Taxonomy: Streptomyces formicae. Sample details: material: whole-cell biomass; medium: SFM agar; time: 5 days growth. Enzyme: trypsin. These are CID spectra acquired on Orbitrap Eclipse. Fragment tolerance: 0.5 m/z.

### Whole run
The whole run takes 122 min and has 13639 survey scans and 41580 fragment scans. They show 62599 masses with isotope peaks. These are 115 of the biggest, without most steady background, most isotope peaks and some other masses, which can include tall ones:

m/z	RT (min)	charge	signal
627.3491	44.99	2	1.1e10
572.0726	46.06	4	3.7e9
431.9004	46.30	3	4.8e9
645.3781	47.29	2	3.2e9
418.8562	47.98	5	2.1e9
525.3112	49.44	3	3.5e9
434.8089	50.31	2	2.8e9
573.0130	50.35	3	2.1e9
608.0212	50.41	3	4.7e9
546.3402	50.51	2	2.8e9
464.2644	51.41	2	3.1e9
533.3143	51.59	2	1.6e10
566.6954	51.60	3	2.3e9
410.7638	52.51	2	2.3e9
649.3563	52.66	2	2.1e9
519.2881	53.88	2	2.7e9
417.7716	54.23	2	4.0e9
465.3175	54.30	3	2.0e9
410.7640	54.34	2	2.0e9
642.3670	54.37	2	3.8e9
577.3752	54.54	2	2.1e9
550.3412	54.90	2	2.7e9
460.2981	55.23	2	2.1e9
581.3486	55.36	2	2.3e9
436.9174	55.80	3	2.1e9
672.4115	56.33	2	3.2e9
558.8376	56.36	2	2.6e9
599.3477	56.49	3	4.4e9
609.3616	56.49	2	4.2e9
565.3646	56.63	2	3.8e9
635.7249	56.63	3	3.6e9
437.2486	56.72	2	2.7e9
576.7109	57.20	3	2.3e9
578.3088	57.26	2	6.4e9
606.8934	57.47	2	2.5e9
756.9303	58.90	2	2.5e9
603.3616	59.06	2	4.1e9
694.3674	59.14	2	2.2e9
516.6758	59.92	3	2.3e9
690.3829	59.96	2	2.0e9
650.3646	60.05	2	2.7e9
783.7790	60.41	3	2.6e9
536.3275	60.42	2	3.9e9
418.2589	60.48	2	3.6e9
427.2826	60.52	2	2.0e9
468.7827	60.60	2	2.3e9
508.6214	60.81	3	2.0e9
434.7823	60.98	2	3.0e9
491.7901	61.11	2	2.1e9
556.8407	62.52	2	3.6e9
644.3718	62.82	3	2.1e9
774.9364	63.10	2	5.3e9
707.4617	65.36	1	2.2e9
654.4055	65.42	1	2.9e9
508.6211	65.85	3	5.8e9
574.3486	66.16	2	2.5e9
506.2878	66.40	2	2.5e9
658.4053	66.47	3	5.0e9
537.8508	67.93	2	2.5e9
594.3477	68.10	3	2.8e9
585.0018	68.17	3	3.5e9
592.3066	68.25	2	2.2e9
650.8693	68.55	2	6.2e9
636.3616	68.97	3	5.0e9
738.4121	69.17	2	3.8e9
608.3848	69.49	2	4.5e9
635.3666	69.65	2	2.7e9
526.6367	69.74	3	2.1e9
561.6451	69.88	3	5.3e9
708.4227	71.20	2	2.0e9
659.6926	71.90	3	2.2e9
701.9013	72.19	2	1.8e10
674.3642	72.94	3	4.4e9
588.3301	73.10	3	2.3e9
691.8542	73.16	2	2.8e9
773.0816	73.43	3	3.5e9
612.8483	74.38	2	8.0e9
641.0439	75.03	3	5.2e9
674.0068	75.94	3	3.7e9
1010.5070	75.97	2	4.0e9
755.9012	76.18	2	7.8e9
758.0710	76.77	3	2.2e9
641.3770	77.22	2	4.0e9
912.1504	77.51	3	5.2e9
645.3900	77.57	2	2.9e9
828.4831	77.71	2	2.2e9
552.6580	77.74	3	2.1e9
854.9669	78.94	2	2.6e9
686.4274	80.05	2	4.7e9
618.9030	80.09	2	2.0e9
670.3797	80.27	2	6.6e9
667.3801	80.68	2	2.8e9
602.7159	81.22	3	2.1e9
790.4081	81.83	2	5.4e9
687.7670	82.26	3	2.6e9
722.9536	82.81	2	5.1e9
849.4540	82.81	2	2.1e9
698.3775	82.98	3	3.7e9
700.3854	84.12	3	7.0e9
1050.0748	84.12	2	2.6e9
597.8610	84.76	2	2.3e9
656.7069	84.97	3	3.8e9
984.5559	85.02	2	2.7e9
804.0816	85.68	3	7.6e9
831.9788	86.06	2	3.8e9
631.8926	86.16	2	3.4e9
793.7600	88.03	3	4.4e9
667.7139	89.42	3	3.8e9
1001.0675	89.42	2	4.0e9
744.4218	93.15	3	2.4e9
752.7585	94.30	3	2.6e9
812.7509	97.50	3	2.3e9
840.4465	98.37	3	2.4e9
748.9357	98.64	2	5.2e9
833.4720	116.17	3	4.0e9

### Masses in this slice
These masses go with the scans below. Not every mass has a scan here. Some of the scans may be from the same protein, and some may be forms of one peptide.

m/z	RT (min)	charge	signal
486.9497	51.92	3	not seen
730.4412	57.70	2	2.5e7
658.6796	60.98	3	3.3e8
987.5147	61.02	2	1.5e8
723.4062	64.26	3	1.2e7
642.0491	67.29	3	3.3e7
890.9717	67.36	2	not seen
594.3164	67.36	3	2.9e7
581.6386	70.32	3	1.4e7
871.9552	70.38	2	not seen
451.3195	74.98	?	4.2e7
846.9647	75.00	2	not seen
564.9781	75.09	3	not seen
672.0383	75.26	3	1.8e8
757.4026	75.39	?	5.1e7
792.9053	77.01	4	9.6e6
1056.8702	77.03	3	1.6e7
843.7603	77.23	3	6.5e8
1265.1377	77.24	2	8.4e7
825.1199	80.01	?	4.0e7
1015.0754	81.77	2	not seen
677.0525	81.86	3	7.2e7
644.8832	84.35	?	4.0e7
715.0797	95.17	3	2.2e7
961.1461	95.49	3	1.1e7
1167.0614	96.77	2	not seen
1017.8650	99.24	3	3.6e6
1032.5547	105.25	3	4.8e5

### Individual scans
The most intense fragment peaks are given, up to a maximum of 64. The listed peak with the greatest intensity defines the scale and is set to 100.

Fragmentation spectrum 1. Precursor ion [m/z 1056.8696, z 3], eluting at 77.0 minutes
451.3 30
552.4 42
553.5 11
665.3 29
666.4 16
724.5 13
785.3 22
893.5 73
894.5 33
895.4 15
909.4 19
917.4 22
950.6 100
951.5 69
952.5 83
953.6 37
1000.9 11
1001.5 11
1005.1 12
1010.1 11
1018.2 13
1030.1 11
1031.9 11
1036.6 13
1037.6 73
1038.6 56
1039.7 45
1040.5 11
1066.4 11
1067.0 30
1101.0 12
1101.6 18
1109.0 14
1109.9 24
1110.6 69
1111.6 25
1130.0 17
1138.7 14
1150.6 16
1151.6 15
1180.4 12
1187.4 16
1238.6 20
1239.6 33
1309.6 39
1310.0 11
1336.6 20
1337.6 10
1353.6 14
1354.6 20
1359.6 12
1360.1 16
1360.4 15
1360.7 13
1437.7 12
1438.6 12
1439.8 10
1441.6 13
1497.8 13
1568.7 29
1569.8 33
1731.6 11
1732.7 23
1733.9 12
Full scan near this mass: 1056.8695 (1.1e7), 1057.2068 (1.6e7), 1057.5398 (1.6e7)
Assignments: 451.3 -> y(1) +K[TMTpro], 552.4 -> y(2) +T, 665.3 -> y(3) +L, 893.5 -> y(5) +PM, 950.6 -> y(6) +G, 1037.6 -> y(7) +S, 1150.6 -> y(8) +I, 1437.7 -> y(11) +TGE, 1030.1 -> y(17)^2+, 1109.0 -> y(19)^2+ +SA, 724.5 -> b(4), 952.5 -> b(6) +DI, 1110.6 -> b(8) +SA, 1238.6 -> b(9) +Q, 1353.6 -> b(10) +D, 1497.8 -> b(12) +SG, 1568.7 -> b(13) +A, 1010.1 -> b(17)^2+, 1067.0 -> b(18)^2+ +I, 1109.9 -> b(19)^2+ +S, 1138.7 -> b(20)^2+ +G, 1309.6 -> b(23)^2+ +PML, 1359.6 -> b(24)^2+ +T, 1000.9 -> b(17)-H2O^2+, 1336.6 -> b(10)-NH3 or y(10), 553.5 -> y(2) 13C, 666.4 -> y(3) 13C, 894.5 -> y(5) 13C, 951.5 -> y(6) 13C, 953.6 -> b(6) 13C, 1038.6 -> y(7) 13C, 1111.6 -> b(8) 13C, 1438.6 -> y(11) 13C, 1569.8 -> b(13) 13C
Best candidate: [TMTpro]-YGAQDISAQDSGAYTGEISGPMLTK[TMTpro] (prob. 0.99)

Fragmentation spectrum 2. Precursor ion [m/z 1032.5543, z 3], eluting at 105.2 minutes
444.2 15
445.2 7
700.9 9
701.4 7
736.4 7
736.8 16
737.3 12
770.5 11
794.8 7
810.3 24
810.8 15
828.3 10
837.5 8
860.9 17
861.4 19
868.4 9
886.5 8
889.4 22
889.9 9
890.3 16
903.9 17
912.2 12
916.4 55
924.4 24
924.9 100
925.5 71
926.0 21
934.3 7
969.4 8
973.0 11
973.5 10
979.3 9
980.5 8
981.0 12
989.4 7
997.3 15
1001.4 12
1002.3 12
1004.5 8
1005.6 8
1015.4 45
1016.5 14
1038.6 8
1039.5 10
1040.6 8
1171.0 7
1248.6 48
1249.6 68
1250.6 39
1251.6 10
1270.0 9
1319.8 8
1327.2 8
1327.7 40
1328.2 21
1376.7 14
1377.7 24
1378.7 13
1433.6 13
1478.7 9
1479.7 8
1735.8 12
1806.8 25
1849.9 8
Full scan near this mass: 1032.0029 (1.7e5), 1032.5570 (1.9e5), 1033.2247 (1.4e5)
Assignments: 444.2 -> y(4), 828.3 -> y(8), 1038.6 -> y(10) +PL, 1248.6 -> y(12) +PL, 1319.8 -> y(13) +A, 1376.7 -> y(14) +G, 1270.0 -> y(25)^2+, 770.5 -> b(4), 700.9 -> b(10)^2+, 736.8 -> b(11)^2+ +A, 860.9 -> b(13)^2+ +FT, 889.4 -> b(14)^2+ +G, 924.9 -> b(15)^2+ +A, 973.0 -> b(16)^2+ +P, 1327.2 -> b(23)^2+, 810.3 -> y(8)-H2O or b(12)^2+
Best candidate: [TMTpro]-RPPDPADYLAAFTGAPLPLAVVDPDGR (prob. 0.90)

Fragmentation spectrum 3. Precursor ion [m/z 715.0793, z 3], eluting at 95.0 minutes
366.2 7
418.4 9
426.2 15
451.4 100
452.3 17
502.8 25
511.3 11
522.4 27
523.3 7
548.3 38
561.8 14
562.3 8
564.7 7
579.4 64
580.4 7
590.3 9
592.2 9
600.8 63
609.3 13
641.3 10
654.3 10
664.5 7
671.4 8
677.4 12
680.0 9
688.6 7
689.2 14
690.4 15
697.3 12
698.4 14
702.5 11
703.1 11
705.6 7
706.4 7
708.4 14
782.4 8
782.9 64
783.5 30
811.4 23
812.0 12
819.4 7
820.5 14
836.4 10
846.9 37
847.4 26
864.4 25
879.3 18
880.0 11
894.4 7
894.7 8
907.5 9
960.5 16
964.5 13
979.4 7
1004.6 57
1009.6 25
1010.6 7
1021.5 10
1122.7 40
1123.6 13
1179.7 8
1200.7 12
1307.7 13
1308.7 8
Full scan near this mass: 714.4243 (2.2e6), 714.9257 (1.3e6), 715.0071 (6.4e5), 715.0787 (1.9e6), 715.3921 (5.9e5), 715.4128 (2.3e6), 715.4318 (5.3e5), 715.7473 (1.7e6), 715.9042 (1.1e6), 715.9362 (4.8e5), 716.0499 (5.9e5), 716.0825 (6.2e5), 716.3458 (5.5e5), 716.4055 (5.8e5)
Assignments: 451.4 -> y(1) +K[TMTpro], 522.4 -> y(2) +A, 579.4 -> y(3) +G, 708.4 -> y(4) +E, 836.4 -> y(5) +Q, 964.5 -> y(6) +Q, 1021.5 -> y(7) +G, 511.3 -> y(7)^2+, 418.4 -> b(1) +[TMTpro]-I, 894.7 -> b(5), 1009.6 -> b(6) +D, 1122.7 -> b(7) +I, 561.8 -> b(7)^2+, 1179.7 -> b(8) +G, 1307.7 -> b(9) +Q, 654.3 -> b(9)^2+, 782.9 -> b(11)^2+ +QE, 811.4 -> b(12)^2+ +G, 846.9 -> b(13)^2+ +A, 690.4 -> y(4)-H2O, 819.4 -> y(5)-NH3, 1004.6 -> y(7)-NH3, 590.3 -> b(8)^2+ or a(3), 452.3 -> y(1) 13C, 523.3 -> y(2) 13C, 580.4 -> y(3) 13C, 1010.6 -> b(6) 13C, 1123.6 -> b(7) 13C, 1308.7 -> b(9) 13C
Best candidate: [TMTpro]-ILSYLDIGQQEGAK[TMTpro] (prob. 0.99)

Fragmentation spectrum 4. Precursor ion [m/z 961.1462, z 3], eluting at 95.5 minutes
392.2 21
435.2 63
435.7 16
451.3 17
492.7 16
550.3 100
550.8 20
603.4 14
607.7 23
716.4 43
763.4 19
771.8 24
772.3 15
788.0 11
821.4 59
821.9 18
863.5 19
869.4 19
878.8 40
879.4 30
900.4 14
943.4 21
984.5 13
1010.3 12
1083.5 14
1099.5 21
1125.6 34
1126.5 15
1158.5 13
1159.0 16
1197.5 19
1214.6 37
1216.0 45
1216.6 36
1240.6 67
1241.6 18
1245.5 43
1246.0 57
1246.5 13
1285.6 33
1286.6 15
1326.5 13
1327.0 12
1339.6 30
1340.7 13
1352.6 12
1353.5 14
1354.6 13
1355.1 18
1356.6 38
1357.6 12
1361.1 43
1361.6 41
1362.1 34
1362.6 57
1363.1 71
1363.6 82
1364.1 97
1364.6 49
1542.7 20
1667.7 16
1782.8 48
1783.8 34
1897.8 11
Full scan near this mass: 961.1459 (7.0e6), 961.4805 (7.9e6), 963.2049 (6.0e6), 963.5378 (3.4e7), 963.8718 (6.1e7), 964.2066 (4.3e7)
Assignments: 451.3 -> y(1) +K[TMTpro], 869.4 -> y(4) +FRD, 435.2 -> y(4)^2+, 984.5 -> y(5) +D, 492.7 -> y(5)^2+, 1099.5 -> y(6) +D, 550.3 -> y(6)^2+, 1214.6 -> y(7) +N[Deamidated], 607.7 -> y(7)^2+, 1285.6 -> y(8) +A, 1356.6 -> y(9) +A, 1542.7 -> y(10) +W, 771.8 -> y(10)^2+, 821.4 -> y(11)^2+ +V, 878.8 -> y(12)^2+ +D, 1010.3 -> y(14)^2+ +FD, 1083.5 -> y(15)^2+ +F, 1246.0 -> y(18)^2+ +PNI, 392.2 -> b(1) +[TMTpro]-S, 603.4 -> b(3) +PN, 716.4 -> b(4) +I, 863.5 -> b(5) +F, 1125.6 -> b(7) +FD, 1240.6 -> b(8) +D, 1339.6 -> b(9) +V, 1667.7 -> b(12) +WAA, 1782.8 -> b(13) +N[Deamidated], 1897.8 -> b(14) +D, 1159.0 -> b(17)^2+ +DFR, 1216.0 -> b(18)^2+ +D, 1197.5 -> y(7)-NH3 or y(17)^2+, 1126.5 -> b(7) 13C, 1241.6 -> b(8) 13C, 1286.6 -> y(8) 13C, 1340.7 -> b(9) 13C, 1357.6 -> y(9) 13C, 1783.8 -> b(13) 13C
Best candidate: [TMTpro]-SPNIFFDDVWAAN[Deamidated]DDFRDK[TMTpro] (prob. 0.99)

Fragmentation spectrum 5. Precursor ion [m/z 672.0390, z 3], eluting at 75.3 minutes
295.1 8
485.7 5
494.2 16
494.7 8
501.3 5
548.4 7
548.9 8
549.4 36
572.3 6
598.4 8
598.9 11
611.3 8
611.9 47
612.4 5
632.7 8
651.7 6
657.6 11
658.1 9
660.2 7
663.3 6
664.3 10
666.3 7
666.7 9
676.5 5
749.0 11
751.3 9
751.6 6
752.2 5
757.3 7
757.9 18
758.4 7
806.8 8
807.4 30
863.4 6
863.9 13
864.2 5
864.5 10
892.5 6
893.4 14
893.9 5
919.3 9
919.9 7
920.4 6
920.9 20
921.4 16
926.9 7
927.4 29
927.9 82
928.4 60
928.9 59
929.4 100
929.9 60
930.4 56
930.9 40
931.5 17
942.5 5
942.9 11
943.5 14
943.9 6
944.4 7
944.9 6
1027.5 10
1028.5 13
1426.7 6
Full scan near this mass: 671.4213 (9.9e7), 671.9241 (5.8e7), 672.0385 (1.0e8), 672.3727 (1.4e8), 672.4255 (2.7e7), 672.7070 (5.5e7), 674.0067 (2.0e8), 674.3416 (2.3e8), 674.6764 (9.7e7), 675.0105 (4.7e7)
Assignments: 501.3 -> y(4), 664.3 -> y(5) +Y, 751.3 -> y(6) +S, 864.5 -> y(7) +L, 1027.5 -> y(8) +Y, 295.1 -> b(3)^2+ +[TMTpro]-AGR, 494.2 -> b(7)^2+, 757.9 -> b(11)^2+, 807.4 -> b(12)^2+ +V, 863.9 -> b(13)^2+ +L, 920.9 -> b(14)^2+ +N, 572.3 -> b(3)-NH3, 666.3 -> p-H2O^3+
Best candidate: [TMTpro]-AGRPTAEYLSYVLNR (prob. 0.90)

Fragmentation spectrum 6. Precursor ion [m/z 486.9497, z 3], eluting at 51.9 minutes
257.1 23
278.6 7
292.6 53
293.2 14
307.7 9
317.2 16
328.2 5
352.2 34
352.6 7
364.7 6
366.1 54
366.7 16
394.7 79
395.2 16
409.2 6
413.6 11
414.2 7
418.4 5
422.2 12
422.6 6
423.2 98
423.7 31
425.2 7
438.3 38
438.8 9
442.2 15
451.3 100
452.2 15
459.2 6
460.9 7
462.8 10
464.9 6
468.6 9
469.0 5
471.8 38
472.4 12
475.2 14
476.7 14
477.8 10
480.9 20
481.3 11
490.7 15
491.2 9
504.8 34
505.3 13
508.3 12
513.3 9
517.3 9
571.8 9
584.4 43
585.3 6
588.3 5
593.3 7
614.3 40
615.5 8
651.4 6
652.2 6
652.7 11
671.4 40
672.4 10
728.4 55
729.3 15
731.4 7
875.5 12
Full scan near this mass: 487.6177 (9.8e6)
Assignments: 451.3 -> y(1) +K[TMTpro], 614.3 -> y(2) +Y, 307.7 -> y(2)^2+, 671.4 -> y(3) +G, 728.4 -> y(4) +G, 364.7 -> y(4)^2+, 875.5 -> y(5) +F, 438.3 -> y(5)^2+, 442.2 -> b(1) +[TMTpro]-H, 513.3 -> b(2) +A, 257.1 -> b(2)^2+, 584.4 -> b(3) +A, 292.6 -> b(3)^2+, 731.4 -> b(4) +F, 366.1 -> b(4)^2+, 394.7 -> b(5)^2+ +G, 423.2 -> b(6)^2+ +G, 504.8 -> b(7)^2+ +Y, 480.9 -> p-H2O^3+, 452.2 -> y(1) 13C, 585.3 -> b(3) 13C, 615.5 -> y(2) 13C, 672.4 -> y(3) 13C, 729.3 -> y(4) 13C
Best candidate: [TMTpro]-HAAFGGYK[TMTpro] (prob. 0.99)

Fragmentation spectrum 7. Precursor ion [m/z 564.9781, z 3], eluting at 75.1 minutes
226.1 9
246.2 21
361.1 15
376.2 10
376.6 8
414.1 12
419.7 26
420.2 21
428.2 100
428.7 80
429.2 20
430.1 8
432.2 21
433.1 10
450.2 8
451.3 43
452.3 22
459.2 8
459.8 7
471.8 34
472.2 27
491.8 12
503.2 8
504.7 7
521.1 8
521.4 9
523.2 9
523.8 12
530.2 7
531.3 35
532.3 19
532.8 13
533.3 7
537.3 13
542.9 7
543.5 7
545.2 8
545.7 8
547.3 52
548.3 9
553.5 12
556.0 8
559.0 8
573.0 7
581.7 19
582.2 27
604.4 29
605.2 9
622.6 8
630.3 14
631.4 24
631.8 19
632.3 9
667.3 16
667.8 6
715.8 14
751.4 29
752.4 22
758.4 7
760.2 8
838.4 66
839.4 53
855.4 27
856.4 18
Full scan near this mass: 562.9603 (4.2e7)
Assignments: 246.2 -> y(2) +AR, 361.1 -> y(3) +D, 432.2 -> y(4) +A, 531.3 -> y(5) +V, 630.3 -> y(6) +V, 758.4 -> y(7) +Q, 855.4 -> y(8) +P, 428.2 -> y(8)^2+, 471.8 -> y(9)^2+ +S, 545.2 -> y(10)^2+ +F, 420.2 -> b(1) +[TMTpro]-D, 533.3 -> b(2) +L, 604.4 -> b(3) +A, 751.4 -> b(4) +F, 838.4 -> b(5) +S, 532.8 -> b(7)^2+ +PQ, 581.7 -> b(8)^2+ +V, 631.4 -> b(9)^2+ +V, 760.2 -> b(12)^2+ +ADA, 459.2 -> b(6)-H2O^2+, 573.0 -> b(8)-H2O^2+, 559.0 -> p-H2O^3+, 605.2 -> b(3) 13C, 856.4 -> y(8) 13C
Best candidate: [TMTpro]-DLAFSPQVVADAR (prob. 0.99)

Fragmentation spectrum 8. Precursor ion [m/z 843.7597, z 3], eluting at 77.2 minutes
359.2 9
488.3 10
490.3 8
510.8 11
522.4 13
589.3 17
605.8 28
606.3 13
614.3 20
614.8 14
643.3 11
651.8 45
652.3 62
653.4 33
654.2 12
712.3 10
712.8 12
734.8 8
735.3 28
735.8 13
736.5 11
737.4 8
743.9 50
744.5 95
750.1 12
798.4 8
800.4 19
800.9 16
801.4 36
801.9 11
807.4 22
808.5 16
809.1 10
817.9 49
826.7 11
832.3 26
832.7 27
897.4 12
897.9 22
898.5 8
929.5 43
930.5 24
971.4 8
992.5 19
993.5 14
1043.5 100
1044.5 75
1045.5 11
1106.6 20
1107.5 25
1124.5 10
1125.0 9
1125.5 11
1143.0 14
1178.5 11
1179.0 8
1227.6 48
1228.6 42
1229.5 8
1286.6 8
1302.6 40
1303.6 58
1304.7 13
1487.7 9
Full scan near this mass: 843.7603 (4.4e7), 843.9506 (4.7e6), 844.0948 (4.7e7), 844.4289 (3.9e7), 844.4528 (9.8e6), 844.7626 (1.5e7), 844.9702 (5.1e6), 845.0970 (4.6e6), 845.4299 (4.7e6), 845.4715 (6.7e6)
Assignments: 359.2 -> y(3) +IAR, 488.3 -> y(4) +E, 589.3 -> y(5) +T, 807.4 -> y(7) +AF, 992.5 -> y(9) +GQ, 1106.6 -> y(10) +N, 1302.6 -> y(12) +PV, 652.3 -> y(12)^2+, 743.9 -> y(14)^2+ +PS, 800.9 -> y(15)^2+ +N, 490.3 -> b(2) +[TMTpro]-GQ, 800.4 -> b(4) +YF, 929.5 -> b(5) +E, 1043.5 -> b(6) +N, 1227.6 -> b(8) +PS, 712.3 -> b(10)^2+ +PV, 798.4 -> b(12)^2+ +NG, 897.9 -> b(14)^2+ +QA, 971.4 -> b(15)^2+ +F, 1178.5 -> b(19)^2+, 734.8 -> y(14)-H2O^2+, 930.5 -> b(5) 13C, 993.5 -> y(9) 13C, 1044.5 -> b(6) 13C, 1228.6 -> b(8) 13C
Best candidate: [TMTpro]-GQYFENPSPVNGQAFTEIAR (prob. 0.99)

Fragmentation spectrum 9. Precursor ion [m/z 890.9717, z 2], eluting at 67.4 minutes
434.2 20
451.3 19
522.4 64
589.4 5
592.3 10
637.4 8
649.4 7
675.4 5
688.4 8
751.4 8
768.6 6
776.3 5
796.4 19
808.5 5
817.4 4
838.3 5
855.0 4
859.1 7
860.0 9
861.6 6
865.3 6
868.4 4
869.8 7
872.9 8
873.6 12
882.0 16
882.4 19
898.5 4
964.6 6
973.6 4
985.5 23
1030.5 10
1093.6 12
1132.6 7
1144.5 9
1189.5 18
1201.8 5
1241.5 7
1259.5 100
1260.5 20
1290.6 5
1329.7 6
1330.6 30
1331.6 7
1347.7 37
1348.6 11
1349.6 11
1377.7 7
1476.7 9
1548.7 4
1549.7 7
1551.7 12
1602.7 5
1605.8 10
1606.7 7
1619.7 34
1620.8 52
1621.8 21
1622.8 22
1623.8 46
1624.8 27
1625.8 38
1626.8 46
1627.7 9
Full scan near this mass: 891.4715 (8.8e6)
Assignments: 451.3 -> y(1) +K[TMTpro], 522.4 -> y(2) +A, 637.4 -> y(3) +D, 751.4 -> y(4) +N, 898.5 -> y(5) +F, 985.5 -> y(6) +S, 1132.6 -> y(7) +F, 1189.5 -> y(8) +G, 1290.6 -> y(9) +T, 1347.7 -> y(10) +G, 434.2 -> b(1) +[TMTpro]-E, 592.3 -> b(3) +GT, 649.4 -> b(4) +G, 796.4 -> b(5) +F, 1030.5 -> b(7) +SF, 1144.5 -> b(8) +N, 1259.5 -> b(9) +D, 1330.6 -> b(10) +A, 1329.7 -> y(10)-H2O, 865.3 -> b(6)-H2O, 1241.5 -> b(9)-H2O, 882.0 -> p-H2O^2+, 1260.5 -> b(9) 13C, 1331.6 -> b(10) 13C, 1348.6 -> y(10) 13C
Best candidate: [TMTpro]-EGTGFSFNDAK[TMTpro] (prob. 0.99)

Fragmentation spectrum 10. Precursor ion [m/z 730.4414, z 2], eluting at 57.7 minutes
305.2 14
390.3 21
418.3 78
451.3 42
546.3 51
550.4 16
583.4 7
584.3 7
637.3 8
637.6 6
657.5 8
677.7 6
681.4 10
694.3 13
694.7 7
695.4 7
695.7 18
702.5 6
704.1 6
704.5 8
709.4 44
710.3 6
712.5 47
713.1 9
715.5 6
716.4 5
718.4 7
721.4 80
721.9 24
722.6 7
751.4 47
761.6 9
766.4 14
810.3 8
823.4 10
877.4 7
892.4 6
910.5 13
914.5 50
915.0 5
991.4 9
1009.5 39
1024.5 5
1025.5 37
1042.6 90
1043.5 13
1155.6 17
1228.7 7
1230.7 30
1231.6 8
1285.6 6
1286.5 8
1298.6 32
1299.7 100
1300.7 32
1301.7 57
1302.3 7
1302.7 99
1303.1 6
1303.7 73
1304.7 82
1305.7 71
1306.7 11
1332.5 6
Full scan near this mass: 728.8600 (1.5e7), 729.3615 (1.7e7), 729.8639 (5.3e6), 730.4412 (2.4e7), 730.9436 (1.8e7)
Assignments: 451.3 -> y(1) +K[TMTpro], 550.4 -> y(2) +V, 637.3 -> y(3) +S, 694.3 -> y(4) +G, 751.4 -> y(5) +G, 914.5 -> y(6) +Y, 1042.6 -> y(7) +Q, 418.3 -> b(1) +[TMTpro]-I, 546.3 -> b(2) +Q, 709.4 -> b(3) +Y, 766.4 -> b(4) +G, 823.4 -> b(5) +G, 910.5 -> b(6) +S, 1009.5 -> b(7) +V, 1024.5 -> y(7)-H2O, 892.4 -> b(6)-H2O, 390.3 -> a(1), 681.4 -> a(3), 721.4 -> p-H2O^2+, 710.3 -> b(3) 13C, 1043.5 -> y(7) 13C
Best candidate: [TMTpro]-IQYGGSVK[TMTpro] (prob. 0.99)

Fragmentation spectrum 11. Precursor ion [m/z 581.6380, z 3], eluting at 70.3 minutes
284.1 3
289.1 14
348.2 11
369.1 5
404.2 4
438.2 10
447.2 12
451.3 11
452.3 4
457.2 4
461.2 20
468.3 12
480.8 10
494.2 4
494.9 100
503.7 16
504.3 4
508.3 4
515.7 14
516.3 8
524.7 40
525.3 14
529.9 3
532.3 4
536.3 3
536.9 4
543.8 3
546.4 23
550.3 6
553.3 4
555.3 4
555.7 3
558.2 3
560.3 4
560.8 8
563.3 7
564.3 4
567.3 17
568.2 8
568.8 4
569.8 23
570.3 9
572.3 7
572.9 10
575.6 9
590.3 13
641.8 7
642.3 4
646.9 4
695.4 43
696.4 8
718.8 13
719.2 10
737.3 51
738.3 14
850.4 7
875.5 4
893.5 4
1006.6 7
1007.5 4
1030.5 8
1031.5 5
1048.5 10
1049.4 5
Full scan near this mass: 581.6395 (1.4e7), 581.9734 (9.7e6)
Assignments: 289.1 -> y(2) +NR, 404.2 -> y(3) +D, 461.2 -> y(4) +G, 590.3 -> y(5) +E, 737.3 -> y(6) +F, 369.1 -> y(6)^2+, 850.4 -> y(7) +I, 1048.5 -> y(9) +PT, 524.7 -> y(9)^2+, 468.3 -> b(1) +[TMTpro]-Y, 567.3 -> b(2) +V, 695.4 -> b(3) +Q, 348.2 -> b(3)^2+, 893.5 -> b(5) +PT, 1006.6 -> b(6) +I, 503.7 -> b(6)^2+, 641.8 -> b(8)^2+ +FE, 572.3 -> y(5)-H2O, 1030.5 -> y(9)-H2O, 515.7 -> y(9)-H2O^2+, 875.5 -> b(5)-H2O, 494.9 -> b(6)-H2O^2+, 718.8 -> b(10)-H2O^2+, 575.6 -> p-H2O^3+, 568.2 -> b(2) 13C, 696.4 -> b(3) 13C, 738.3 -> y(6) 13C, 1007.5 -> b(6) 13C, 1049.4 -> y(9) 13C
Best candidate: [TMTpro]-YVQPTIFEGDNR (prob. 0.99)

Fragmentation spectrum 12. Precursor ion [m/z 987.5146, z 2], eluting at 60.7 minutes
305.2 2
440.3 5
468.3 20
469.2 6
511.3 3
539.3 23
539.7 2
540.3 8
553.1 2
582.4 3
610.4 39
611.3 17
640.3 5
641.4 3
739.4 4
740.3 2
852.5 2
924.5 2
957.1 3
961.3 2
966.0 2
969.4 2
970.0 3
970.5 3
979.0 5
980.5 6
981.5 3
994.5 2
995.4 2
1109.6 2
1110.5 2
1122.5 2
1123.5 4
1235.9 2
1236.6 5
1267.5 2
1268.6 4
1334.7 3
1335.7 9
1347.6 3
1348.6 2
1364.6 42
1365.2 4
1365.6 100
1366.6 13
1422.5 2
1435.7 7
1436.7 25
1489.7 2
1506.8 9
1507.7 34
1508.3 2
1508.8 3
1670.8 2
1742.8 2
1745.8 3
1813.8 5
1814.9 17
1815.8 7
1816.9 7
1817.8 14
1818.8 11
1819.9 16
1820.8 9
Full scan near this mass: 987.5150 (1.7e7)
Assignments: 553.1 -> y(4), 640.3 -> y(5) +S, 739.4 -> y(6) +V, 852.5 -> y(7) +I, 980.5 -> y(9) +GA, 1109.6 -> y(10) +E, 1364.6 -> y(13) +PGT, 1435.7 -> y(14) +A, 1506.8 -> y(15) +A, 468.3 -> b(1) +[TMTpro]-Y, 539.3 -> b(2) +A, 610.4 -> b(3) +A, 994.5 -> b(7), 1122.5 -> b(9) +GA, 1334.7 -> b(11) +IV, 1347.6 -> y(13)-NH3, 1489.7 -> y(15)-NH3, 440.3 -> a(1), 511.3 -> a(2), 582.4 -> a(3), 469.2 -> b(1) 13C, 611.3 -> b(3) 13C, 981.5 -> y(9) 13C, 1348.6 -> y(13)-NH3 13C
Best candidate: [TMTpro]-YAAPGTEGAIVSYQSR (prob. 0.99)

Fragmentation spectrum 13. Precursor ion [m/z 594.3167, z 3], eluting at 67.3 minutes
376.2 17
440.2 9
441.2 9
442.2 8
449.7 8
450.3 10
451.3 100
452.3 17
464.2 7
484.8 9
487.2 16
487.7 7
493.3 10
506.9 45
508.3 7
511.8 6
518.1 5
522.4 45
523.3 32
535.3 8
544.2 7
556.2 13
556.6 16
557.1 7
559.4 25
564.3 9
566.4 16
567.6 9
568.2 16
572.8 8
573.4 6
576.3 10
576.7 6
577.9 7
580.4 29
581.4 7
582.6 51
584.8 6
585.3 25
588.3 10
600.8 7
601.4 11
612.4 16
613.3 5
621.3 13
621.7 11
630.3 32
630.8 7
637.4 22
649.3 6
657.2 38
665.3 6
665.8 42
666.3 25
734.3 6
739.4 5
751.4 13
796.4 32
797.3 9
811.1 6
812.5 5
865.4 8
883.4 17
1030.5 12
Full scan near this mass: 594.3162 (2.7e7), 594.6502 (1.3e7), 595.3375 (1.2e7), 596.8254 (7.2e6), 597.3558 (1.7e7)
The same neutral mass as scan 9, in a different charge state and at about the same time. Recurring here: scan 9's b(4), b(5), b(7), y(1), y(2), y(3) and y(4).
Assignments: 451.3 -> y(1) +K[TMTpro], 522.4 -> y(2) +A, 637.4 -> y(3) +D, 751.4 -> y(4) +N, 376.2 -> y(4)^2+, 450.3 -> y(5)^2+ +F, 493.3 -> y(6)^2+ +S, 649.3 -> b(4), 796.4 -> b(5) +F, 883.4 -> b(6) +S, 1030.5 -> b(7) +F, 572.8 -> b(8)^2+ +N, 630.3 -> b(9)^2+ +D, 665.8 -> b(10)^2+ +A, 865.4 -> b(6)-H2O, 506.9 -> b(7)-H2O^2+, 564.3 -> a(3), 621.3 -> b(9)-H2O^2+ or a(4), 588.3 -> p-H2O^3+, 452.3 -> y(1) 13C, 797.3 -> b(5) 13C
Best candidate: [TMTpro]-EGTGFSFNDAK[TMTpro] (prob. 0.99)

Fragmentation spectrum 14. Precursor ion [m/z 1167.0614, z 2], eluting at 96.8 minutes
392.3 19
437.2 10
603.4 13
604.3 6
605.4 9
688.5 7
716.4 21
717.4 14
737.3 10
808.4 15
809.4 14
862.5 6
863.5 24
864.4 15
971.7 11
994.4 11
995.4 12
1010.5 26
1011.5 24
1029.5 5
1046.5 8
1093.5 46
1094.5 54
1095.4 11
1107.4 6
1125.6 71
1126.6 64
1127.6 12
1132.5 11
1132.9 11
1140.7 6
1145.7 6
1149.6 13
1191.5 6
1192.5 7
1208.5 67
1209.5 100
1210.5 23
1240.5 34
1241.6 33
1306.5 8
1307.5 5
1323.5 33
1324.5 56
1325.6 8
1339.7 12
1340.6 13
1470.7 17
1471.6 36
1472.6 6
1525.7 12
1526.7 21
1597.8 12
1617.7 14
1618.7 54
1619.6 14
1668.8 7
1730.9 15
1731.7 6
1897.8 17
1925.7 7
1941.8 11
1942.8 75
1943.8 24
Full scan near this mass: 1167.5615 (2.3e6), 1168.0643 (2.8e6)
Against scan 4, this peptide measures about 548.31 Da lighter. The peaks in common include scan 4's b(1), b(3), b(4), b(5), b(7), b(8) and b(9). Moved by the same mass, divided by the ion's charge: that scan's y(8) to 737.3 (y(6) here), y(9) to 808.4 (y(7) here), y(10) to 994.4 (y(8) here), y(18)^2+ to 971.7 (y(16)^2+ here).
Assignments: 437.2 -> y(3) +DFR, 737.3 -> y(6) +AND, 808.4 -> y(7) +A, 994.4 -> y(8) +W, 1093.5 -> y(9) +V, 1208.5 -> y(10) +D, 1323.5 -> y(11) +D, 1470.7 -> y(12) +F, 1617.7 -> y(13) +F, 1730.9 -> y(14) +I, 1941.8 -> y(16) +PN, 971.7 -> y(16)^2+, 392.3 -> b(1) +[TMTpro]-S, 603.4 -> b(3) +PN, 716.4 -> b(4) +I, 863.5 -> b(5) +F, 1010.5 -> b(6) +F, 1125.6 -> b(7) +D, 1240.5 -> b(8) +D, 1339.7 -> b(9) +V, 1525.7 -> b(10) +W, 1191.5 -> y(10)-NH3, 1306.5 -> y(11)-NH3, 688.5 -> a(4), 604.3 -> b(3) 13C, 864.4 -> b(5) 13C, 1126.6 -> b(7) 13C, 1241.6 -> b(8) 13C, 1307.5 -> y(11)-NH3 13C, 1340.6 -> b(9) 13C
Best candidate: [TMTpro]-SPNIFFDDVWAANDDFR (prob. 0.99)

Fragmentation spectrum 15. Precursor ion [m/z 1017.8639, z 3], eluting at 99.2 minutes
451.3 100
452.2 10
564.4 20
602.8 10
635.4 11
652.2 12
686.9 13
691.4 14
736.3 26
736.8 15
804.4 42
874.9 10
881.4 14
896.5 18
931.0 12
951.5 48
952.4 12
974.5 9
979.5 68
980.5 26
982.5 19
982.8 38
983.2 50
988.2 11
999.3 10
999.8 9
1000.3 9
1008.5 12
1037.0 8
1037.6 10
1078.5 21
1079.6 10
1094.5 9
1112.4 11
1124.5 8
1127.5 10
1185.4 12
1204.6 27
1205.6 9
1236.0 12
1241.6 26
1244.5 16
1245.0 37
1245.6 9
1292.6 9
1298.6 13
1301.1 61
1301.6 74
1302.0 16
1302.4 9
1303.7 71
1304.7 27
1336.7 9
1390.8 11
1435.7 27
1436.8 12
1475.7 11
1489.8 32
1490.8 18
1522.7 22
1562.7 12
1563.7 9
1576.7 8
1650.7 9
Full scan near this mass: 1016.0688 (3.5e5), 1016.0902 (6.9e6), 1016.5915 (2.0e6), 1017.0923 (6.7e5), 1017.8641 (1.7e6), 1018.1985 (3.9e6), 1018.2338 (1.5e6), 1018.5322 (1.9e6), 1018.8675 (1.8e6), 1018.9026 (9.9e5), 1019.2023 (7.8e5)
Assignments: 451.3 -> y(1) +K[TMTpro], 564.4 -> y(2) +I, 635.4 -> y(3) +A, 1127.5 -> y(7), 1241.6 -> y(8) +N, 1475.7 -> y(10) +SF, 1562.7 -> y(11) +S, 874.9 -> y(13)^2+ +SV, 974.5 -> y(15)^2+ +VV, 1124.5 -> y(18)^2+ +FGP, 691.4 -> b(3) +[TMTpro]-QEE, 804.4 -> b(4) +I, 951.5 -> b(5) +F, 1008.5 -> b(6) +G, 1204.6 -> b(8) +PV, 1303.7 -> b(9) +V, 1390.8 -> b(10) +S, 1489.8 -> b(11) +V, 1576.7 -> b(12) +S, 1094.5 -> b(17)^2+, 1245.0 -> b(20)^2+ +DDA, 1301.6 -> b(21)^2+ +I, 452.2 -> y(1) 13C, 952.4 -> b(5) 13C, 1205.6 -> b(8) 13C, 1304.7 -> b(9) 13C, 1490.8 -> b(11) 13C, 1563.7 -> y(11) 13C
Best candidate: [TMTpro]-QEEIFGPVVSVSSFNDFDDAIK[TMTpro] (prob. 0.99)

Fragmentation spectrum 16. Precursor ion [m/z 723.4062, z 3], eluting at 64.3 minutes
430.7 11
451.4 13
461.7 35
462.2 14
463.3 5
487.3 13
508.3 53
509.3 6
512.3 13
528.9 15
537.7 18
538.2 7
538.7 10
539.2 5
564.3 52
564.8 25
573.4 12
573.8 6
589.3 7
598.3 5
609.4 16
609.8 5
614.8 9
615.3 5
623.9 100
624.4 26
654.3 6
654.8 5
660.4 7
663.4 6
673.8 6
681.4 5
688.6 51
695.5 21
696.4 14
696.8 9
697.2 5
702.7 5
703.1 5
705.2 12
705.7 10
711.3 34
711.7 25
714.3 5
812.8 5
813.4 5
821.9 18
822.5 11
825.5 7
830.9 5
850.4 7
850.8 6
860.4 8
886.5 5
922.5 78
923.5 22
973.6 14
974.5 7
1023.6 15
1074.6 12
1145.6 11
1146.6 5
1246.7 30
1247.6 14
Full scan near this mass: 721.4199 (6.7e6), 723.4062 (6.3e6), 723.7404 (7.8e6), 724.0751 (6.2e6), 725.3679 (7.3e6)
Assignments: 451.4 -> y(1) +K[TMTpro], 508.3 -> y(2) +G, 609.4 -> y(3) +T, 825.5 -> y(5) +ES, 922.5 -> y(6) +P, 461.7 -> y(6)^2+, 1023.6 -> y(7) +T, 512.3 -> y(7)^2+, 598.3 -> y(9)^2+ +TA, 654.8 -> y(10)^2+ +L, 860.4 -> b(6), 430.7 -> b(6)^2+, 973.6 -> b(7) +L, 487.3 -> b(7)^2+, 1074.6 -> b(8) +T, 537.7 -> b(8)^2+, 1145.6 -> b(9) +A, 573.4 -> b(9)^2+, 1246.7 -> b(10) +T, 623.9 -> b(10)^2+, 830.9 -> b(14)^2+, 681.4 -> y(11)-H2O^2+, 528.9 -> b(8)-H2O^2+, 564.3 -> b(9)-H2O^2+, 614.8 -> b(10)-H2O^2+, 663.4 -> b(11)-H2O^2+, 821.9 -> b(14)-H2O^2+, 509.3 -> y(2) 13C, 923.5 -> y(6) 13C, 974.5 -> b(7) 13C, 1146.6 -> b(9) 13C, 1247.6 -> b(10) 13C
Best candidate: [TMTpro]-ALDGQALTATPESTGK[TMTpro] (prob. 0.99)

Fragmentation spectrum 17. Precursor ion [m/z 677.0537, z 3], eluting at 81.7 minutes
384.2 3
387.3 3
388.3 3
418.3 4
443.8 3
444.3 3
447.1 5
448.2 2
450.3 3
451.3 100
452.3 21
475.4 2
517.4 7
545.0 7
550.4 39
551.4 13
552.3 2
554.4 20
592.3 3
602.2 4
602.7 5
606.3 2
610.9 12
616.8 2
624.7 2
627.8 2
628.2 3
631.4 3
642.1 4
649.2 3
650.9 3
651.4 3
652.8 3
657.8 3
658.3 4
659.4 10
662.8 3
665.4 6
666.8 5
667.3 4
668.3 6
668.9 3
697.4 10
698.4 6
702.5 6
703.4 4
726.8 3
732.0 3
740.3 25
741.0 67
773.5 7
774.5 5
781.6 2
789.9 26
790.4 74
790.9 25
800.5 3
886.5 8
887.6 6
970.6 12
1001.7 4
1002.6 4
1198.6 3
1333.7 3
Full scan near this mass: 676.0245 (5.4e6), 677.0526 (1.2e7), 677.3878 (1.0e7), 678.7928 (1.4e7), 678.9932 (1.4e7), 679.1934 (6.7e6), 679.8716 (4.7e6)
Assignments: 451.3 -> y(1) +K[TMTpro], 550.4 -> y(2) +V, 697.4 -> y(3) +F, 418.3 -> b(1) +[TMTpro]-L, 517.4 -> b(2) +V, 631.4 -> b(4) +GG, 702.5 -> b(5) +A, 773.5 -> b(6) +A, 886.5 -> b(7) +L, 443.8 -> b(7)^2+, 1001.7 -> b(8) +D, 666.8 -> b(11)^2+ +SDE, 740.3 -> b(12)^2+ +F, 790.4 -> b(13)^2+ +V, 452.3 -> y(1) 13C, 551.4 -> y(2) 13C, 774.5 -> b(6) 13C
Best candidate: [TMTpro]-LVGGAALDSDEFVK[TMTpro] (prob. 0.99)

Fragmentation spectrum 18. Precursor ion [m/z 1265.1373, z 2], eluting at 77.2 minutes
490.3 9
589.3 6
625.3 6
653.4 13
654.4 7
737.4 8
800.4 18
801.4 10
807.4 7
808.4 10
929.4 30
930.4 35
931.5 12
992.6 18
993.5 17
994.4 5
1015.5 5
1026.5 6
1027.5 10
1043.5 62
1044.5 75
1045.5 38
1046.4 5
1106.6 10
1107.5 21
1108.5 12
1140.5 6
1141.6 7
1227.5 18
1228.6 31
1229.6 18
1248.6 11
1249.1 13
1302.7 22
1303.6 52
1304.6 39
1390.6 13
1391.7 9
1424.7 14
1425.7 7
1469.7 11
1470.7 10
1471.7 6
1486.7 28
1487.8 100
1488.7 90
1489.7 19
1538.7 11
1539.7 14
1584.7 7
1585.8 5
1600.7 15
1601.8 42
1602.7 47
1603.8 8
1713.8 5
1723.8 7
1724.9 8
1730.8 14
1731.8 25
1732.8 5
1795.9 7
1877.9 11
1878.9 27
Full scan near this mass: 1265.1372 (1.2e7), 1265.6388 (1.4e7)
Same neutral mass as scan 8, at another charge and at about the same time. The peaks in common include scan 8's b(5), b(6), b(8), y(5), y(7), y(9), y(10) and y(12).
Assignments: 589.3 -> y(5), 807.4 -> y(7) +AF, 992.6 -> y(9) +GQ, 1106.6 -> y(10) +N, 1302.7 -> y(12) +PV, 1486.7 -> y(14) +PS, 1600.7 -> y(15) +N, 490.3 -> b(2) +[TMTpro]-GQ, 653.4 -> b(3) +Y, 800.4 -> b(4) +F, 929.4 -> b(5) +E, 1043.5 -> b(6) +N, 1140.5 -> b(7) +P, 1227.5 -> b(8) +S, 1469.7 -> y(14)-NH3, 1026.5 -> b(6)-NH3, 625.3 -> a(3), 1015.5 -> a(6), 654.4 -> b(3) 13C, 801.4 -> b(4) 13C, 1470.7 -> y(14)-NH3 13C
Best candidate: [TMTpro]-GQYFENPSPVNGQAFTEIAR (prob. 0.99)

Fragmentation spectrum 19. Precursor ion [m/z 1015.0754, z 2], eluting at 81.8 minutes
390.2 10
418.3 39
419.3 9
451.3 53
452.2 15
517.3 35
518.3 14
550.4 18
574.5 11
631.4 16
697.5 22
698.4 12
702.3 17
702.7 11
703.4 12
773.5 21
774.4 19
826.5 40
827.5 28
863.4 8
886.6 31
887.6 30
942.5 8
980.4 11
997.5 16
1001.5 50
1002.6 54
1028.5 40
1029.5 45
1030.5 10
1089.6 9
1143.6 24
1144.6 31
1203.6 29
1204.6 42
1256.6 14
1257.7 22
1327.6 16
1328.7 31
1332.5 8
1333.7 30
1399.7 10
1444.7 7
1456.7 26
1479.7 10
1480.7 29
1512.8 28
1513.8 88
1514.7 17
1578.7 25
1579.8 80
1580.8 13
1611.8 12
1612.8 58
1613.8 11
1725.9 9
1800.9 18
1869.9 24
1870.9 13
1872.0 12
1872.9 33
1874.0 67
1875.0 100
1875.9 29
The same neutral mass as scan 17, in a different charge state and at about the same time. Recurring here: that scan's b(4), b(5), b(6), b(7), b(8), y(1), y(2) and y(3).
Assignments: 451.3 -> y(1) +K[TMTpro], 550.4 -> y(2) +V, 697.5 -> y(3) +F, 826.5 -> y(4) +E, 1028.5 -> y(6) +SD, 1143.6 -> y(7) +D, 1256.6 -> y(8) +L, 1327.6 -> y(9) +A, 1512.8 -> y(12) +GGA, 1611.8 -> y(13) +V, 418.3 -> b(1) +[TMTpro]-L, 517.3 -> b(2) +V, 574.5 -> b(3) +G, 631.4 -> b(4) +G, 702.3 -> b(5) +A, 773.5 -> b(6) +A, 886.6 -> b(7) +L, 1001.5 -> b(8) +D, 1203.6 -> b(10) +SD, 1332.5 -> b(11) +E, 1479.7 -> b(12) +F, 1578.7 -> b(13) +V, 390.2 -> a(1), 419.3 -> b(1) 13C, 452.2 -> y(1) 13C, 518.3 -> b(2) 13C, 698.4 -> y(3) 13C
Best candidate: [TMTpro]-LVGGAALDSDEFVK[TMTpro] (prob. 0.99)

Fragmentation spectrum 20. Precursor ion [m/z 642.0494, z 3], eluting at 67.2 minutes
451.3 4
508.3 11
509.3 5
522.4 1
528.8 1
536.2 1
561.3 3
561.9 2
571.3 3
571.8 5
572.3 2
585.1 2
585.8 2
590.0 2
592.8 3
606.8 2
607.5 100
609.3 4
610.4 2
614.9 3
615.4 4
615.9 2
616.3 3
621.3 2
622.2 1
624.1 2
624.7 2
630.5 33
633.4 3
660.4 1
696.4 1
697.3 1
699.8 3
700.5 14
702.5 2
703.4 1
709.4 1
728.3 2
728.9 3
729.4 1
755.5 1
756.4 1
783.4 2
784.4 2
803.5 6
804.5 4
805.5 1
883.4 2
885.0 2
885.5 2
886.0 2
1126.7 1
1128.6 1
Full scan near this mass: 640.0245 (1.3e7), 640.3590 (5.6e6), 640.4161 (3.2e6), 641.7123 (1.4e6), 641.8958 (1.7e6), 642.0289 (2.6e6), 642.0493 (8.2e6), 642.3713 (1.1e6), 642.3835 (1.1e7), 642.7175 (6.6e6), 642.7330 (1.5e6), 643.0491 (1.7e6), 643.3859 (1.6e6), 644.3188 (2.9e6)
Assignments: 451.3 -> y(1) +K[TMTpro], 508.3 -> y(2) +G, 609.3 -> y(3) +T, 803.5 -> b(5), 614.9 -> b(9)^2+, 509.3 -> y(2) 13C, 610.4 -> y(3) 13C, 804.5 -> b(5) 13C
Best candidate: [TMTpro]-NIGITPQISSTGK[TMTpro] (prob. 0.90)

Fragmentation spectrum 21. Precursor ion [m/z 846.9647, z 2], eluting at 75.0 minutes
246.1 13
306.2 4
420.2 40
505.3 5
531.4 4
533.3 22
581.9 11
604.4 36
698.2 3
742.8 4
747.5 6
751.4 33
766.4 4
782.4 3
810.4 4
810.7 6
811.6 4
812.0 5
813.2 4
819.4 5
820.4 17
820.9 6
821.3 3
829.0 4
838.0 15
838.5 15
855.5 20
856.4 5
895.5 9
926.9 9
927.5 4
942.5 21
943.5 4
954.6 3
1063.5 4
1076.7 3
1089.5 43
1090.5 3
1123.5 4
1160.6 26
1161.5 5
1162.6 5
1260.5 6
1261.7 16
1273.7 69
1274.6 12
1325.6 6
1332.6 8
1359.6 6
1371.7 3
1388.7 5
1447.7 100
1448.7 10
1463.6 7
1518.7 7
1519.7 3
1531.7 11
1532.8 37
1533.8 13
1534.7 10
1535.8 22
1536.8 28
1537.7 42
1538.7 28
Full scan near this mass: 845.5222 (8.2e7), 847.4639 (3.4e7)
The same neutral mass as scan 7, at another charge and at about the same time. Shared peaks include that scan's b(1), b(2), b(3), b(4), b(5), y(2), y(5) and y(8).
Assignments: 246.1 -> y(2) +AR, 531.4 -> y(5) +VAD, 855.5 -> y(8) +PQV, 942.5 -> y(9) +S, 1089.5 -> y(10) +F, 1160.6 -> y(11) +A, 1273.7 -> y(12) +L, 420.2 -> b(1) +[TMTpro]-D, 533.3 -> b(2) +L, 604.4 -> b(3) +A, 751.4 -> b(4) +F, 838.5 -> b(5) +S, 1063.5 -> b(7) +PQ, 1162.6 -> b(8) +V, 1261.7 -> b(9) +V, 1447.7 -> b(11) +AD, 1518.7 -> b(12) +A, 820.4 -> b(5)-H2O, 505.3 -> a(2), 810.4 -> a(5), 838.0 -> p-H2O^2+, 856.4 -> y(8) 13C, 943.5 -> y(9) 13C, 1090.5 -> y(10) 13C, 1161.5 -> y(11) 13C, 1274.6 -> y(12) 13C, 1448.7 -> b(11) 13C, 1519.7 -> b(12) 13C
Best candidate: [TMTpro]-DLAFSPQVVADAR (prob. 0.99)

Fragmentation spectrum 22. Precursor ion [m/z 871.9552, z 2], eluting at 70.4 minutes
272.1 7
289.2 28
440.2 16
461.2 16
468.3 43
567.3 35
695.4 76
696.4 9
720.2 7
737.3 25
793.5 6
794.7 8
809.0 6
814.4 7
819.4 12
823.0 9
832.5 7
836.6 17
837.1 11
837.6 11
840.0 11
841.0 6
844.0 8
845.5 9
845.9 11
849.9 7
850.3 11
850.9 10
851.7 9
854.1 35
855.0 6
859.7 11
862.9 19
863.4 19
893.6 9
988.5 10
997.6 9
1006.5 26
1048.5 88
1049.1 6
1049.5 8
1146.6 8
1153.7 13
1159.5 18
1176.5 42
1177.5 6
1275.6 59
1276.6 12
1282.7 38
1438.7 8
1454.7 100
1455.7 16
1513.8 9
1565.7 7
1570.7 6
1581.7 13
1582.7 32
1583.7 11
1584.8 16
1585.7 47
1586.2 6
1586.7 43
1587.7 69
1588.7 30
The same neutral mass as scan 11, in a different charge state and at about the same time. Recurring here: scan 11's b(3), b(5), b(6), y(2), y(4), y(6), y(7) and y(9).
Assignments: 289.2 -> y(2) +NR, 461.2 -> y(4) +GD, 737.3 -> y(6) +FE, 850.3 -> y(7) +I, 1048.5 -> y(9) +PT, 1176.5 -> y(10) +Q, 1275.6 -> y(11) +V, 468.3 -> b(1) +[TMTpro]-Y, 567.3 -> b(2) +V, 695.4 -> b(3) +Q, 893.6 -> b(5) +PT, 1006.5 -> b(6) +I, 1153.7 -> b(7) +F, 1282.7 -> b(8) +E, 1454.7 -> b(10) +GD, 272.1 -> y(2)-NH3, 720.2 -> y(6)-NH3, 832.5 -> y(7)-H2O, 1159.5 -> y(10)-NH3, 988.5 -> b(6)-H2O, 440.2 -> a(1), 862.9 -> p-H2O^2+, 696.4 -> b(3) 13C, 1177.5 -> y(10) 13C, 1276.6 -> y(11) 13C, 1455.7 -> b(10) 13C
Best candidate: [TMTpro]-YVQPTIFEGDNR (prob. 0.99)

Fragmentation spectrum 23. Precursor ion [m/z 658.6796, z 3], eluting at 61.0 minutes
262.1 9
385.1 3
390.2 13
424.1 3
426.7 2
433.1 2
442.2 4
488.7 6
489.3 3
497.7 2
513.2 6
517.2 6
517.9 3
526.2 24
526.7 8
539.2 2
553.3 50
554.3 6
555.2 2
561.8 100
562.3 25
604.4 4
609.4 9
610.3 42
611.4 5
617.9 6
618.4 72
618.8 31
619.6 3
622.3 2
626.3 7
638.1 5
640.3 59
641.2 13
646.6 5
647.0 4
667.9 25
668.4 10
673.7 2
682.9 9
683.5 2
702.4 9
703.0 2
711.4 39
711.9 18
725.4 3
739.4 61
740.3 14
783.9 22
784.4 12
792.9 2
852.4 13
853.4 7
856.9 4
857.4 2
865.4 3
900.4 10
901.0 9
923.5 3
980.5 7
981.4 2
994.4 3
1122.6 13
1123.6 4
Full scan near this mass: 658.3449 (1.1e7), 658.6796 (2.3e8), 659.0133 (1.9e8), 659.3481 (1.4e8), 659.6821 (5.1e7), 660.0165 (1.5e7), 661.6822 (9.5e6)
Same neutral mass as scan 12, at another charge and at about the same time. Recurring here: that scan's b(3), b(7), b(9), y(4), y(5), y(6), y(7) and y(9).
Assignments: 262.1 -> y(2) +SR, 390.2 -> y(3) +Q, 553.3 -> y(4) +Y, 640.3 -> y(5) +S, 739.4 -> y(6) +V, 852.4 -> y(7) +I, 923.5 -> y(8) +A, 980.5 -> y(9) +G, 682.9 -> y(13)^2+, 539.2 -> b(2) +[TMTpro]-YA, 610.3 -> b(3) +A, 865.4 -> b(6) +PGT, 994.4 -> b(7) +E, 526.2 -> b(8)^2+ +G, 1122.6 -> b(9) +A, 561.8 -> b(9)^2+, 618.4 -> b(10)^2+ +I, 667.9 -> b(11)^2+ +V, 711.4 -> b(12)^2+ +S, 792.9 -> b(13)^2+ +Y, 856.9 -> b(14)^2+ +Q, 900.4 -> b(15)^2+ +S, 517.2 -> b(8)-H2O^2+, 609.4 -> b(10)-H2O^2+, 702.4 -> b(12)-H2O^2+, 783.9 -> b(13)-H2O^2+, 554.3 -> y(4) 13C, 611.4 -> b(3) 13C, 641.2 -> y(5) 13C, 740.3 -> y(6) 13C, 853.4 -> y(7) 13C, 981.4 -> y(9) 13C, 1123.6 -> b(9) 13C
Best candidate: [TMTpro]-YAAPGTEGAIVSYQSR (prob. 0.99)

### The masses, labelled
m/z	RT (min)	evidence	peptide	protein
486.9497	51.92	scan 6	[TMTpro]-HAAFGGYK[TMTpro]	Aldehyde dehydrogenase (A0A291Q245)
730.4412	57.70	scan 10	[TMTpro]-IQYGGSVK[TMTpro]	tpiA
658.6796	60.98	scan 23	[TMTpro]-YAAPGTEGAIVSYQSR	Aldehyde dehydrogenase (A0A291Q245)
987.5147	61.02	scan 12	[TMTpro]-YAAPGTEGAIVSYQSR	Aldehyde dehydrogenase (A0A291Q245)
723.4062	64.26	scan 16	[TMTpro]-ALDGQALTATPESTGK[TMTpro]	Extracellular solute-binding protein, family 1 (A0A291QL28)
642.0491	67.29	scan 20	[TMTpro]-NIGITPQISSTGK[TMTpro]	Extracellular solute-binding protein, family 1 (A0A291QL28)
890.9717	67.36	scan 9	[TMTpro]-EGTGFSFNDAK[TMTpro]	Extracellular solute-binding protein, family 1 (A0A291QL28)
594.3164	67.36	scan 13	[TMTpro]-EGTGFSFNDAK[TMTpro]	Extracellular solute-binding protein, family 1 (A0A291QL28)
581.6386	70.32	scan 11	[TMTpro]-YVQPTIFEGDNR	Aldehyde dehydrogenase (A0A291Q245)
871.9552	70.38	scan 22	[TMTpro]-YVQPTIFEGDNR	Aldehyde dehydrogenase (A0A291Q245)
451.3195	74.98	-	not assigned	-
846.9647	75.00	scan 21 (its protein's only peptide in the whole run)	[TMTpro]-DLAFSPQVVADAR	Cobalt-precorrin-8x methylmutase (A0A291QHB7) (rests on one peptide)
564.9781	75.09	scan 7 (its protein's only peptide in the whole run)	[TMTpro]-DLAFSPQVVADAR	Cobalt-precorrin-8x methylmutase (A0A291QHB7) (rests on one peptide)
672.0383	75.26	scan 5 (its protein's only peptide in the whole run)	[TMTpro]-AGRPTAEYLSYVLNR	secY (rests on one peptide)
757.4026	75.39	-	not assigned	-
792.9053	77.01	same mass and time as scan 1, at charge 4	[TMTpro]-YGAQDISAQDSGAYTGEISGPMLTK[TMTpro]	tpiA
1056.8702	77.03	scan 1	[TMTpro]-YGAQDISAQDSGAYTGEISGPMLTK[TMTpro]	tpiA
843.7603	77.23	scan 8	[TMTpro]-GQYFENPSPVNGQAFTEIAR	Aldehyde dehydrogenase (A0A291Q245)
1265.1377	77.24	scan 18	[TMTpro]-GQYFENPSPVNGQAFTEIAR	Aldehyde dehydrogenase (A0A291Q245)
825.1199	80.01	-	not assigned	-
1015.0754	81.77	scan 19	[TMTpro]-LVGGAALDSDEFVK[TMTpro]	tpiA
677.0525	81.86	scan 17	[TMTpro]-LVGGAALDSDEFVK[TMTpro]	tpiA
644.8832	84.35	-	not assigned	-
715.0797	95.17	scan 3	[TMTpro]-ILSYLDIGQQEGAK[TMTpro]	Aldehyde dehydrogenase (A0A291Q245)
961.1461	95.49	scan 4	[TMTpro]-SPNIFFDDVWAAN[Deamidated]DDFRDK[TMTpro]	Aldehyde dehydrogenase (A0A291Q245)
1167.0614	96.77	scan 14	[TMTpro]-SPNIFFDDVWAANDDFR	Aldehyde dehydrogenase (A0A291Q245)
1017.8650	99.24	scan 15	[TMTpro]-QEEIFGPVVSVSSFNDFDDAIK[TMTpro]	Aldehyde dehydrogenase (A0A291Q245)
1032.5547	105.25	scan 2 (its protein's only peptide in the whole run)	[TMTpro]-RPPDPADYLAAFTGAPLPLAVVDPDGR	Putative sensory box/GGDEF family protein (A0A291Q8D0) (rests on one peptide)

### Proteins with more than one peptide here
- Scans 1, 10, 17 and 19: 3 peptides of Triosephosphate isomerase (tpiA, A0A291Q5X7). These scans cover residues 70-94, 217-224 and 241-254 of its 261 residues.
- Scans 3, 4, 6, 8, 11, 12, 14, 15, 18, 22 and 23: 8 peptides of Aldehyde dehydrogenase (KY5_0560, A0A291Q245). These scans cover residues 4-19, 34-53, 268-286, 353-366, 385-396, 401-422 and 466-473 of its 507 residues.
- Scans 9, 13, 16 and 20: 3 peptides of Extracellular solute-binding protein, family 1 (KY5_7383, A0A291QL28). These scans cover residues 223-233, 249-264 and 294-306 of its 431 residues.